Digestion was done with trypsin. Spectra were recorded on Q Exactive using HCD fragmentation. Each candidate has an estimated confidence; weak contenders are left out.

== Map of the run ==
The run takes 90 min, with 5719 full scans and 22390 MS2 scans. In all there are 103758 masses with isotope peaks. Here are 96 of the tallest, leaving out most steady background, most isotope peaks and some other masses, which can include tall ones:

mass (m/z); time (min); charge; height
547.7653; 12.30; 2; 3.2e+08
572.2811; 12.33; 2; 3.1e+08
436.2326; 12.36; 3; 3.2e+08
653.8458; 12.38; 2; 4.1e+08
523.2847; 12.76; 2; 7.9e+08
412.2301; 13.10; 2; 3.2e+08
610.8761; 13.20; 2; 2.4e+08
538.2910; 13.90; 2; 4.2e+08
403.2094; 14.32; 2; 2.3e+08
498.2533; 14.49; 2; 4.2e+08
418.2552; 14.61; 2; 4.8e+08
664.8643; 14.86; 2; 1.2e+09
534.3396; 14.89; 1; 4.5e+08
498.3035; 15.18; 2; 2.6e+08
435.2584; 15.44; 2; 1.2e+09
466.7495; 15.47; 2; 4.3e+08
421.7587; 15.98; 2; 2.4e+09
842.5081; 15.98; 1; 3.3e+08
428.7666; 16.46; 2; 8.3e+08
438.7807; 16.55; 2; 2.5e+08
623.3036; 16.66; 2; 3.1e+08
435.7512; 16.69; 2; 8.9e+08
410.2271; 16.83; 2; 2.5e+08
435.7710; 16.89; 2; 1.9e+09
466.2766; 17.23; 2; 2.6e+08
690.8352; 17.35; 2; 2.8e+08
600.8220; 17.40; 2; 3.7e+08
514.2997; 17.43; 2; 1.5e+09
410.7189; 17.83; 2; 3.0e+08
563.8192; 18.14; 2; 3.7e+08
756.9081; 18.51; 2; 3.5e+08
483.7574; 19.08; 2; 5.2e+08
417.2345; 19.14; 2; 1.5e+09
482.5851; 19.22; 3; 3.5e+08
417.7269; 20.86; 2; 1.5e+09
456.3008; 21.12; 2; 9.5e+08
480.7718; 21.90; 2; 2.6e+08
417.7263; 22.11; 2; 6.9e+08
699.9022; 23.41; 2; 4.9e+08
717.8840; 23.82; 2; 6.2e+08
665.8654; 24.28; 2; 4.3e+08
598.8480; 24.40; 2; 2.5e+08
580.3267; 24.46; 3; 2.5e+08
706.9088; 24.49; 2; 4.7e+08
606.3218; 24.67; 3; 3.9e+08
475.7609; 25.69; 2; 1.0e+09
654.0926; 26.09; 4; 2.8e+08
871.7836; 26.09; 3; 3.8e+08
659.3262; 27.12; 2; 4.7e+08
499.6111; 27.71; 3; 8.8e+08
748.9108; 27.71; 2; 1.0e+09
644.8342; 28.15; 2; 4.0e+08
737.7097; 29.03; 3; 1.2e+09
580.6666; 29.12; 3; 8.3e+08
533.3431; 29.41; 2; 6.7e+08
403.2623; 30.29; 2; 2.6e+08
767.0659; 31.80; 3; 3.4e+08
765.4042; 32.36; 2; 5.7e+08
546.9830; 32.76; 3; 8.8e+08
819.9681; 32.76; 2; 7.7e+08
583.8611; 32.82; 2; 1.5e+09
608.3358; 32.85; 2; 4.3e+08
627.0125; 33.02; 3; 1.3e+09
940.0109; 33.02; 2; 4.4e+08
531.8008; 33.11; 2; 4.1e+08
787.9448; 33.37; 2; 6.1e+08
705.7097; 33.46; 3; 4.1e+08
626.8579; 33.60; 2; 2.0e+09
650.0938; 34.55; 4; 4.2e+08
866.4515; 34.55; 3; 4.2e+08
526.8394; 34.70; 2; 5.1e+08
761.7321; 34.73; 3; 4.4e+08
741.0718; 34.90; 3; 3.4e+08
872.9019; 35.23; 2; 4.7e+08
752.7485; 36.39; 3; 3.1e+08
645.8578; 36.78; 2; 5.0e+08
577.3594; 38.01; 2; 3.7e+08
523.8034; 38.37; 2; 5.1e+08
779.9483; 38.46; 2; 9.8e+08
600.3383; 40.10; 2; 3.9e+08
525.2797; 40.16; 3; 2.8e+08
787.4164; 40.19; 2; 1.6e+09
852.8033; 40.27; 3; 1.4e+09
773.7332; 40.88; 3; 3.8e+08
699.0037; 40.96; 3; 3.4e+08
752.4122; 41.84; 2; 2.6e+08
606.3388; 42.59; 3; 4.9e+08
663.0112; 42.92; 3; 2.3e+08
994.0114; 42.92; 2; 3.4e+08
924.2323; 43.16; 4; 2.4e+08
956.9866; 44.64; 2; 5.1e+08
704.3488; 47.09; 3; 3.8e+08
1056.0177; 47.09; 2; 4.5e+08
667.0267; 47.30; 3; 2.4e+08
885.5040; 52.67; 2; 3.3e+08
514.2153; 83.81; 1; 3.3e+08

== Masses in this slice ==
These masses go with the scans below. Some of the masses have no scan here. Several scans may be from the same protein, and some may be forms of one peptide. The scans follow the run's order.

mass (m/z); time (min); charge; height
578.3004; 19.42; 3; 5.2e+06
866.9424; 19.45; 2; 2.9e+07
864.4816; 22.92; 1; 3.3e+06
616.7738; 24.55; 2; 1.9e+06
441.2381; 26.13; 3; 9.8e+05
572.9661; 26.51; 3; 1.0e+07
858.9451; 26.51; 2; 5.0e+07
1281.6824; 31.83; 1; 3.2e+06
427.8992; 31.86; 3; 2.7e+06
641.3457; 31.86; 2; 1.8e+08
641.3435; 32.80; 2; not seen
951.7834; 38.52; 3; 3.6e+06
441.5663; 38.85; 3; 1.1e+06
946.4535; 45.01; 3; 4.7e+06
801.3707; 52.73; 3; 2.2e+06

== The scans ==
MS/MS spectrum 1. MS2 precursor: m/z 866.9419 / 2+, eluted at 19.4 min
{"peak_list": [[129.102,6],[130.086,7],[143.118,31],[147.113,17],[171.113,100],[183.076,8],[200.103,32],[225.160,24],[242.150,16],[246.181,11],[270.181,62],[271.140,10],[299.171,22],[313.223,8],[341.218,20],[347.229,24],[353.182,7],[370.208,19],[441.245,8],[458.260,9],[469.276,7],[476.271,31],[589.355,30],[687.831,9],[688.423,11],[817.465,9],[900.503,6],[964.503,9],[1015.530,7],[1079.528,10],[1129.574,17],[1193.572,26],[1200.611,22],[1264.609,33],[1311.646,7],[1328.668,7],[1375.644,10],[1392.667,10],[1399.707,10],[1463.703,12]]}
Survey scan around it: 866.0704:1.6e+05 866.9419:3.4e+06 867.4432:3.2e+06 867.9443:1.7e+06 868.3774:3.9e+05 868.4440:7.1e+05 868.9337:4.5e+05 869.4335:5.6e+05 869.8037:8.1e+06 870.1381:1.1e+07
Peak annotations: 147.11 y1 +K, 246.18 y2 +V, 347.23 y3 +T, 476.27 y4 +E, 589.36 y5 +I, 688.42 y6 +V, 817.47 y7 +E, 964.50 y8 +M(+15.99), 1079.53 y9 +D, 1193.57 y10 +N, 1264.61 y11 +A, 1392.67 y12 +Q, 1463.70 y13 +A, 171.11 b2 +VA, 270.18 b3 +V, 341.22 b4 +A, 469.28 b5 +Q, 129.10 y1-H2O, 130.09 y1-NH3, 458.26 y4-H2O, 900.50 y8-CH4SO, 1015.53 y9-CH4SO, 1129.57 y10-CH4SO, 1200.61 y11-CH4SO, 1328.67 y12-CH4SO, 1375.64 y12-NH3, 687.83 y12-H2O 2+, 1399.71 y13-CH4SO, 143.12 a2, 313.22 a4, 200.10 int(AQ), 242.15 int(AVA), 271.14 int(AQA), 299.17 int(VAQ), 370.21 int(AVAQ)
Putative IDs: {"VAVAQANDM(+15.99)EVIETVK": "very high, 99%"}

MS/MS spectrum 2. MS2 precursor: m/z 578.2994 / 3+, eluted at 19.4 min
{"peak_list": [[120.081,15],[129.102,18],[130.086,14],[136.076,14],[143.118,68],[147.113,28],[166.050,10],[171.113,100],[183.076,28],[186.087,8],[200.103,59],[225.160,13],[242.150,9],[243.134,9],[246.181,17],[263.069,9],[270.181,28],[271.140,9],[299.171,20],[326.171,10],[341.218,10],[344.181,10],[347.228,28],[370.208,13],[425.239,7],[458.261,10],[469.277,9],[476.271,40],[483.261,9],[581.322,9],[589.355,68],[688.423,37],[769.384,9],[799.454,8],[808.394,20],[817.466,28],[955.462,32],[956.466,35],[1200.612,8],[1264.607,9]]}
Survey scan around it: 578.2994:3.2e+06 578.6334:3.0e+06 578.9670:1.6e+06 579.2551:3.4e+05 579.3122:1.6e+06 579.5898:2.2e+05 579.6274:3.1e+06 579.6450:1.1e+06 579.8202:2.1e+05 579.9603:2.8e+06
The same neutral mass as scan 1, in a different charge state and at about the same time. Recurring here: that scan's y1, y2, y3, y4, y5, y6, y7 and y11.
Peak annotations: 147.11 y1 +K, 246.18 y2 +V, 347.23 y3 +T, 476.27 y4 +E, 589.36 y5 +I, 688.42 y6 +V, 817.47 y7 +E, 1264.61 y11, 171.11 b2 +VA, 270.18 b3 +V, 341.22 b4 +A, 469.28 b5 +Q, 769.38 b8 +AND, 129.10 y1-H2O, 130.09 y1-NH3, 458.26 y4-H2O, 799.45 y7-H2O, 1200.61 y11-CH4SO, 143.12 a2, 186.09 int(AN), 200.10 int(AQ), 242.15 int(AVA), 243.13 int(IE), 263.07 int(DM(+15.99)), 271.14 int(AQA), 299.17 int(VAQ), 326.17 int(IET-H2O), 344.18 int(IET), 370.21 int(AVAQ)
Putative IDs: {"VAVAQANDM(+15.99)EVIETVK": "very high, 99%"}

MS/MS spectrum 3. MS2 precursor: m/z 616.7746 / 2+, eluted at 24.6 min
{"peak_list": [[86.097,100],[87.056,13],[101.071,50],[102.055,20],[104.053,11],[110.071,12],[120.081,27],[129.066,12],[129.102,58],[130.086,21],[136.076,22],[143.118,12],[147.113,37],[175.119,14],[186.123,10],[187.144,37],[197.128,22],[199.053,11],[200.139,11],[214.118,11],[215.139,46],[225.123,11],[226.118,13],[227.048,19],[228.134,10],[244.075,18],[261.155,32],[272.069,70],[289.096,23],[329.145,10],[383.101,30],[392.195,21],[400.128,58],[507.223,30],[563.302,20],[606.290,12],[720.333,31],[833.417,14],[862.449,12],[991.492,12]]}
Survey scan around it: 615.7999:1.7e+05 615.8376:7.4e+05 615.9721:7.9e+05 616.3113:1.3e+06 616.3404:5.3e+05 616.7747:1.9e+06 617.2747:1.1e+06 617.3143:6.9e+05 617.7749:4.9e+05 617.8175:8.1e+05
Peak annotations: 147.11 y1 +K, 261.16 y2 +N, 392.20 y3 +M, 507.22 y4 +D, 606.29 y5 +V, 720.33 y6 +N, 833.42 y7 +L, 289.10 b2 +C(+57.02)Q, 400.13 b3 +Q(-17.03), 129.10 y1-H2O, 130.09 y1-NH3, 272.07 b2-NH3, 383.10 b3-NH3, 186.12 int(NV-CO), 197.13 int(Q(-17.03)L-CO), 200.14 int(LN-CO), 214.12 int(NV), 225.12 int(Q(-17.03)L), 228.13 int(LN), 329.15 int(NVD), 86.10 imm. L/I, 87.06 imm. N, 101.07 imm. Q, 104.05 imm. M
Putative IDs: {"C(+57.02)QQ(-17.03)LNVDMNK": "moderate, 70%", "C(+57.02)Q(-17.03)QLNVDMNK": "very low, 5%"}
The fragments leave the site open.

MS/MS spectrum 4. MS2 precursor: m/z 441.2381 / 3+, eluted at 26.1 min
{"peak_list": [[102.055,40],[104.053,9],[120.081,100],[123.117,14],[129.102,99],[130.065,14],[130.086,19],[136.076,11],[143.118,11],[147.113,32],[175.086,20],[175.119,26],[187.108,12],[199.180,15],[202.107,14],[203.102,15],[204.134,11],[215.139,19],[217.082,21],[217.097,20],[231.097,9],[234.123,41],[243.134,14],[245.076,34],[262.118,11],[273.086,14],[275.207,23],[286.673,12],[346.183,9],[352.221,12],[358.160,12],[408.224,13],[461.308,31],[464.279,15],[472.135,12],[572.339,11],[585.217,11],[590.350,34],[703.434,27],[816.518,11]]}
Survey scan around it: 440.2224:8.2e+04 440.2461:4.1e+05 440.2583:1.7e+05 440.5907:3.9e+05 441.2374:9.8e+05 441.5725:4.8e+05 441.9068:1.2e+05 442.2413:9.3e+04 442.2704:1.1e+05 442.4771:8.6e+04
Peak annotations: 147.11 y1 +K, 275.21 y2 +K, 461.31 y4 +SV, 590.35 y5 +E, 703.43 y6 +L, 352.22 y6 2+, 816.52 y7 +L, 262.12 b2 +NF, 129.10 y1-H2O, 130.09 y1-NH3, 572.34 y5-H2O, 286.67 y5-H2O 2+, 464.28 y8-H2O 2+, 234.12 a2, 187.11 int(SV), 215.14 int(EL-CO), 217.08 int(ES), 243.13 int(EL), 245.08 int(DE), 358.16 int(DEL), 102.06 imm. E, 120.08 imm. F
Putative IDs: {"NFDELLESVKK": "very high, 99%"}

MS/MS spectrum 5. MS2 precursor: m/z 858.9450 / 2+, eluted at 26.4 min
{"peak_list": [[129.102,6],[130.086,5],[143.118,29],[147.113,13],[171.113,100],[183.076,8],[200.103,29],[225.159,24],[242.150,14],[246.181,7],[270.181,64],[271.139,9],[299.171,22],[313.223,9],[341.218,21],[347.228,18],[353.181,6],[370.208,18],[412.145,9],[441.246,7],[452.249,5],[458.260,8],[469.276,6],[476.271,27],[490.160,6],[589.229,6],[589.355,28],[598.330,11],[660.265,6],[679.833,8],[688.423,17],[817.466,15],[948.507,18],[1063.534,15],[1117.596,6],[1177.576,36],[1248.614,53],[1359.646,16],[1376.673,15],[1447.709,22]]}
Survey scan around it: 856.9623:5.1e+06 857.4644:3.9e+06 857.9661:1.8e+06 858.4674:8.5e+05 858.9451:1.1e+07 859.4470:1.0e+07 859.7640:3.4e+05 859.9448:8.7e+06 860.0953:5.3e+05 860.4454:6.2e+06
Against scan 1, this peptide measures about 15.99 Da lighter. The peaks in common include scan 1's b5, y1, y2, y3, y4, y5, y6 and y7. Shifted by that mass: that scan's y8 to 948.51, y9 to 1063.53, y10 to 1177.58, y11 to 1248.61, y12 to 1376.67.
Peak annotations: 147.11 y1 +K, 246.18 y2 +V, 347.23 y3 +T, 476.27 y4 +E, 589.36 y5 +I, 688.42 y6 +V, 817.47 y7 +E, 948.51 y8 +M, 1063.53 y9 +D, 1177.58 y10 +N, 1248.61 y11 +A, 1376.67 y12 +Q, 1447.71 y13 +A, 171.11 b2 +VA, 270.18 b3 +V, 341.22 b4 +A, 469.28 b5 +Q, 129.10 y1-H2O, 130.09 y1-NH3, 458.26 y4-H2O, 1359.65 y12-NH3, 679.83 y12-H2O 2+, 452.25 b5-NH3, 143.12 a2, 313.22 a4, 200.10 int(AQ), 242.15 int(AVA), 271.14 int(AQA), 299.17 int(VAQ), 370.21 int(AVAQ), 490.16 int(NDME)
Putative IDs: {"VAVAQANDMEVIETVK": "very high, 99%"}

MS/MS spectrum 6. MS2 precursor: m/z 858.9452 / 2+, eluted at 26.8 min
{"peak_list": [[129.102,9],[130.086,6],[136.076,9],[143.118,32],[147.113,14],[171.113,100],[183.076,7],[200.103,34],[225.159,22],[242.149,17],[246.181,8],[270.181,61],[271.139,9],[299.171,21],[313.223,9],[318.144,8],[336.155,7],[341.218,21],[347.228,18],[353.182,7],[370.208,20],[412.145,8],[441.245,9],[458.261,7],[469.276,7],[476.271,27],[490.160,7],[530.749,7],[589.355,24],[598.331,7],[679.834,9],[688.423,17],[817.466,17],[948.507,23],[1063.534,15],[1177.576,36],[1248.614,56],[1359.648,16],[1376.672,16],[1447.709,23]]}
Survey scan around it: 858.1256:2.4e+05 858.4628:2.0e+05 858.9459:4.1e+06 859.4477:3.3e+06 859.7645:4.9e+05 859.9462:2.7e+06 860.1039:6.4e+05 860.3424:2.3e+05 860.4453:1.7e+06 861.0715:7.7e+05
Same precursor as scan 5 and at about the same time. Recurring here: that scan's y6, y7, y8, y9, y10, y11, y12 and y13.
Peak annotations: 147.11 y1 +K, 246.18 y2 +V, 347.23 y3 +T, 476.27 y4 +E, 589.36 y5 +I, 688.42 y6 +V, 817.47 y7 +E, 948.51 y8 +M, 1063.53 y9 +D, 1177.58 y10 +N, 1248.61 y11 +A, 1376.67 y12 +Q, 1447.71 y13 +A, 171.11 b2 +VA, 270.18 b3 +V, 341.22 b4 +A, 469.28 b5 +Q, 129.10 y1-H2O, 130.09 y1-NH3, 458.26 y4-H2O, 1359.65 y12-NH3, 679.83 y12-H2O 2+, 143.12 a2, 313.22 a4, 200.10 int(AQ), 242.15 int(AVA), 271.14 int(AQA), 299.17 int(VAQ), 370.21 int(AVAQ), 490.16 int(NDME)
Putative IDs: {"VAVAQANDMEVIETVK": "very high, 99%"}

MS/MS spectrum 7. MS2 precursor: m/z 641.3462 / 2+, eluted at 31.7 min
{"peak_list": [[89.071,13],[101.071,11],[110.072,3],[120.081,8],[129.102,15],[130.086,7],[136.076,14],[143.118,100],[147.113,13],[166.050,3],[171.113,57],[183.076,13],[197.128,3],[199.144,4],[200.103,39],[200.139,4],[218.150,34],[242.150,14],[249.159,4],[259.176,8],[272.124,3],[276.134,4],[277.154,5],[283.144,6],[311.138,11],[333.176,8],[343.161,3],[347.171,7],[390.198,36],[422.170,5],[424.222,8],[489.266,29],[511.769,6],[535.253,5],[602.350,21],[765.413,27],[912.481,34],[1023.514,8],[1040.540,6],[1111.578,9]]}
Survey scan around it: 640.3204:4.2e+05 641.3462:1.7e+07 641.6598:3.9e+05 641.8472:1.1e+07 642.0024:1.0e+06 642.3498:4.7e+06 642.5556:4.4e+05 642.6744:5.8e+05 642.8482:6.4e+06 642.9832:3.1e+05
Peak annotations: 147.11 y1 +K, 218.15 y2 +A, 333.18 y3 +D, 390.20 y4 +G, 489.27 y5 +V, 602.35 y6 +L, 765.41 y7 +Y, 912.48 y8 +F, 1040.54 y9 +Q, 1111.58 y10 +A, 171.11 b2 +GI, 242.15 b3 +A, 129.10 y1-H2O, 130.09 y1-NH3, 200.14 y2-H2O, 1023.51 y9-NH3, 511.77 y9-H2O 2+, 143.12 a2, 200.10 int(AQ), 249.16 int(YL-CO), 272.12 int(VGD), 276.13 int(QF), 277.15 int(YL), 283.14 int(FY-CO), 311.14 int(FY), 343.16 int(VGDA), 347.17 int(AQF), 424.22 int(FYL), 101.07 imm. Q, 120.08 imm. F, 136.08 imm. Y
Putative IDs: {"GIAQFYLVGDAK": "very high, 99%"}

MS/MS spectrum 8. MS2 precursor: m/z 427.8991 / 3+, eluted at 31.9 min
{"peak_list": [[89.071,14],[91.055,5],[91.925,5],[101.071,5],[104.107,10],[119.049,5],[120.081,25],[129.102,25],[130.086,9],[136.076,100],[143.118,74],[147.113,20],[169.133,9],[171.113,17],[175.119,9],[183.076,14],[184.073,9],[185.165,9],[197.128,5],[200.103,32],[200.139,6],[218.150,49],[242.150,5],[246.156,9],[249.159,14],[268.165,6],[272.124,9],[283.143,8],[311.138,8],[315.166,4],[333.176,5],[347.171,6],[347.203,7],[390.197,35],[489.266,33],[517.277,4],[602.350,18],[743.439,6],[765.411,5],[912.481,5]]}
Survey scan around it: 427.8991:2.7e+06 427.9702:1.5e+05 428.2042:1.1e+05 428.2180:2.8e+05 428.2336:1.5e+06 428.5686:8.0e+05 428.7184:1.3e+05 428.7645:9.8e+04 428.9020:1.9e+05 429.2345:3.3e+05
Same neutral mass as scan 7, in a different charge state and at about the same time. Shared peaks include that scan's y1, y2, y3, y4, y5, y6, y7 and y8.
Peak annotations: 147.11 y1 +K, 218.15 y2 +A, 333.18 y3 +D, 390.20 y4 +G, 489.27 y5 +V, 602.35 y6 +L, 765.41 y7 +Y, 912.48 y8 +F, 171.11 b2 +GI, 242.15 b3 +A, 517.28 b5 +QF, 129.10 y1-H2O, 130.09 y1-NH3, 200.14 y2-H2O, 315.17 y3-H2O, 143.12 a2, 200.10 int(AQ), 272.12 int(VGD), 283.14 int(FY-CO), 311.14 int(FY), 347.17 int(AQF), 101.07 imm. Q, 120.08 imm. F, 136.08 imm. Y
Putative IDs: {"GIAQFYLVGDAK": "very high, 99%"}

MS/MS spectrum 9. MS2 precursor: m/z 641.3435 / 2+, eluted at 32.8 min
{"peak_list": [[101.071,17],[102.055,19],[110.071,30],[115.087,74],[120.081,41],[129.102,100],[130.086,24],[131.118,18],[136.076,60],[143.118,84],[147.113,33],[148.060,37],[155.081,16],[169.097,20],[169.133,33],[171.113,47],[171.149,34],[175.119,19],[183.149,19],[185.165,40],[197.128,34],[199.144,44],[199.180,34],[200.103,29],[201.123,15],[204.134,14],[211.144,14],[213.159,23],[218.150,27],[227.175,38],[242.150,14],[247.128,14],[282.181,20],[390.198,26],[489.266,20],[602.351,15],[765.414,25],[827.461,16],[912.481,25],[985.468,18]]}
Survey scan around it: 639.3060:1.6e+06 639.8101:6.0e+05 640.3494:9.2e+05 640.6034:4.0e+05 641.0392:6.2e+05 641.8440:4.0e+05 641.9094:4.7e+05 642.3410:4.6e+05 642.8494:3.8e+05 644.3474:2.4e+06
Same neutral mass as scan 8, in a different charge state. Recurring here: scan 8's b3, y1, y2, y4, y5, y6, y7 and y8.
Peak annotations: 147.11 y1 +K, 218.15 y2 +A, 390.20 y4 +GD, 489.27 y5 +V, 602.35 y6 +L, 765.41 y7 +Y, 912.48 y8 +F, 171.11 b2 +GI, 242.15 b3 +A, 129.10 y1-H2O, 130.09 y1-NH3, 201.12 y2-NH3, 143.12 a2, 101.07 imm. Q, 120.08 imm. F, 136.08 imm. Y
Putative IDs: {"GIAQFYLVGDAK": "very high, 99%"}

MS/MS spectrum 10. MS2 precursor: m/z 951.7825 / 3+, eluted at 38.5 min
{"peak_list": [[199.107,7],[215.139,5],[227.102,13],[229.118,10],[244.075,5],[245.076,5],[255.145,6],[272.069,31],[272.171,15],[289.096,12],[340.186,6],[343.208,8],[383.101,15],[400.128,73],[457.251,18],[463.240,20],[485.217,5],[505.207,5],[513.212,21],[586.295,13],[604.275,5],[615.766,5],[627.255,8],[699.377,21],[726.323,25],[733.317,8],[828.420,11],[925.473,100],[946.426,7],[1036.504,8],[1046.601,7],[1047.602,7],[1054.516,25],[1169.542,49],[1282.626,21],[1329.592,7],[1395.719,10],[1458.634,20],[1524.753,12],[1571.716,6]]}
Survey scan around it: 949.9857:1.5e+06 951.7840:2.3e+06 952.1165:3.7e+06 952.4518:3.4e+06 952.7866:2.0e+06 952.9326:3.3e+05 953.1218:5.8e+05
Peak annotations: 272.17 y2 +PR, 343.21 y3 +A, 457.25 y4 +N, 586.30 y5 +E, 699.38 y6 +L, 828.42 y7 +E, 925.47 y8 +P, 463.24 y8 2+, 1054.52 y9 +E, 1169.54 y10 +D, 1282.63 y11 +I, 1395.72 y12 +I, 1524.75 y13 +E, 289.10 b2 +C(+57.02)Q, 400.13 b3 +Q(-17.03), 513.21 b4 +L, 627.26 b5 +N, 726.32 b6 +V, 615.77 b10 2+, 1329.59 b11 +V, 1458.63 b12 +E, 1571.72 b13 +I, 255.15 y2-NH3, 1036.50 y9-H2O, 272.07 b2-NH3, 383.10 b3-NH3, 485.22 a4, 199.11 int(EP-CO), 227.10 int(EP), 229.12 int(VE), 245.08 int(DE), 340.19 int(PEL), 505.21 int(DM(+15.99)NK)
Putative IDs: {"C(+57.02)QQ(-17.03)LNVDM(+15.99)NKVEIIDEPELENAPR": "low, 60%", "C(+57.02)Q(-17.03)QLNVDM(+15.99)NKVEIIDEPELENAPR": "very low, 15%"}
The fragments leave the site open.

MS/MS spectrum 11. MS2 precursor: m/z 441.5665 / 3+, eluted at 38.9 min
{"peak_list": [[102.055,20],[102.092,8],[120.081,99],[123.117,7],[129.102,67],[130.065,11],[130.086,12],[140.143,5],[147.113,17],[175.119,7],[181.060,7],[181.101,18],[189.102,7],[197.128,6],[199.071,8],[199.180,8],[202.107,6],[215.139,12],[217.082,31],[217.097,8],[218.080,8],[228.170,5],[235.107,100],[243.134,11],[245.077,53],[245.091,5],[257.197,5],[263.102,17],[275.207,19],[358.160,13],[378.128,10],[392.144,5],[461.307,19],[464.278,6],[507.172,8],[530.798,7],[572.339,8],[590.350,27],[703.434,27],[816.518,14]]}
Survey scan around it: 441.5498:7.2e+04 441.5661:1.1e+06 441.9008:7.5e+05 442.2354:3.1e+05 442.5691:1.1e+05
Compared with scan 4, this peptide measures about 0.99 Da heavier. The peaks in common include scan 4's y1, y2, y4, y5, y6 and y7. Shifted by that mass: scan 4's b2 to 263.10.
Peak annotations: 147.11 y1 +K, 275.21 y2 +K, 461.31 y4 +SV, 590.35 y5 +E, 703.43 y6 +L, 816.52 y7 +L, 530.80 y9 2+ +DE, 263.10 b2 +N(+0.98)F, 378.13 b3 +D, 507.17 b4 +E, 129.10 y1-H2O, 130.09 y1-NH3, 257.20 y2-H2O, 572.34 y5-H2O, 464.28 y8-H2O 2+, 245.09 b2-H2O, 235.11 a2, 199.07 int(ES-H2O), 215.14 int(EL-CO), 217.08 int(ES), 228.17 int(VK), 243.13 int(EL), 245.08 int(DE), 358.16 int(DEL), 392.14 int(FDE), 102.06 imm. E, 120.08 imm. F
Putative IDs: {"N(+0.98)FDELLESVKK": "very high, 98%"}

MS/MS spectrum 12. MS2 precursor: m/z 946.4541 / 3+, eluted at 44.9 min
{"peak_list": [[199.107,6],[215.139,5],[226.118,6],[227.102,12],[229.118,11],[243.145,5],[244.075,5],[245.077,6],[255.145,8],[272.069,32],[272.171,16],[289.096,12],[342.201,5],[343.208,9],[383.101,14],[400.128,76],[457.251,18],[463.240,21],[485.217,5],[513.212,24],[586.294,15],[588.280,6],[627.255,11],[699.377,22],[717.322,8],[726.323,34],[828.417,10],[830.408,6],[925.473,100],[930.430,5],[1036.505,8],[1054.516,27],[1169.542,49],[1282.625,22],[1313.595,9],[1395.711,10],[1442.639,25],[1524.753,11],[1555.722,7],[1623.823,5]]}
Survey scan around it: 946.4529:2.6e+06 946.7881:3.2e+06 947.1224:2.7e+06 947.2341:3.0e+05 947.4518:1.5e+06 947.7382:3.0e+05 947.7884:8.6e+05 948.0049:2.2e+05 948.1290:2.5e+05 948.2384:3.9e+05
Peak annotations: 272.17 y2 +PR, 343.21 y3 +A, 457.25 y4 +N, 586.29 y5 +E, 699.38 y6 +L, 828.42 y7 +E, 925.47 y8 +P, 463.24 y8 2+, 1054.52 y9 +E, 1169.54 y10 +D, 1282.63 y11 +I, 1395.71 y12 +I, 1524.75 y13 +E, 1623.82 y14 +V, 289.10 b2 +C(+57.02)Q, 400.13 b3 +Q(-17.03), 513.21 b4 +L, 627.26 b5 +N, 726.32 b6 +V, 1313.60 b11, 1442.64 b12 +E, 1555.72 b13 +I, 255.15 y2-NH3, 1036.51 y9-H2O, 272.07 b2-NH3, 383.10 b3-NH3, 485.22 a4, 199.11 int(EP-CO), 227.10 int(EP), 229.12 int(VE), 243.15 int(NK), 245.08 int(DE), 342.20 int(VEI)
Putative IDs: {"C(+57.02)QQ(-17.03)LNVDMNKVEIIDEPELENAPR": "low, 60%", "C(+57.02)Q(-17.03)QLNVDMNKVEIIDEPELENAPR": "very low, 10%"}
The fragments leave the site open.

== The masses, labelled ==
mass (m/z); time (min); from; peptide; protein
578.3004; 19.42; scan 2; VAVAQANDM(+15.99)EVIETVK; ptb2
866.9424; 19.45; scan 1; VAVAQANDM(+15.99)EVIETVK; ptb2
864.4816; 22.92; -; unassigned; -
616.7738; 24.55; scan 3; C(+57.02)QQ(-17.03)LNVDMNK (uncertain); ptb2, if the peptide is right
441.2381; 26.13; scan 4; NFDELLESVKK; ptb2
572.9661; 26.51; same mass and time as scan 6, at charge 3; VAVAQANDMEVIETVK; ptb2
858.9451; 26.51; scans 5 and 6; VAVAQANDMEVIETVK; ptb2
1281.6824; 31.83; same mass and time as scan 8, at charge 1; GIAQFYLVGDAK; ptb2
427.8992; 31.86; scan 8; GIAQFYLVGDAK; ptb2
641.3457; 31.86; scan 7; GIAQFYLVGDAK; ptb2
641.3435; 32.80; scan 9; GIAQFYLVGDAK; ptb2
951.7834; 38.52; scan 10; C(+57.02)QQ(-17.03)LNVDM(+15.99)NKVEIIDEPELENAPR (uncertain); ptb2, if the peptide is right
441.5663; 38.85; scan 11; N(+0.98)FDELLESVKK; ptb2
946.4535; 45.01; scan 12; C(+57.02)QQ(-17.03)LNVDMNKVEIIDEPELENAPR (uncertain); ptb2, if the peptide is right
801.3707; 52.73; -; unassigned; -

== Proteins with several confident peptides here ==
- Scans 1, 2, 4, 5, 6, 7, 8, 9 and 11: 3 peptides of Phosphate butyryltransferase (ptb2, B5YA15, Coprothermobacter proteolyticus). These scans cover residues 3-13, 19-34 and 40-51 of its 303 residues. Scans 3, 10 and 12 may belong here too.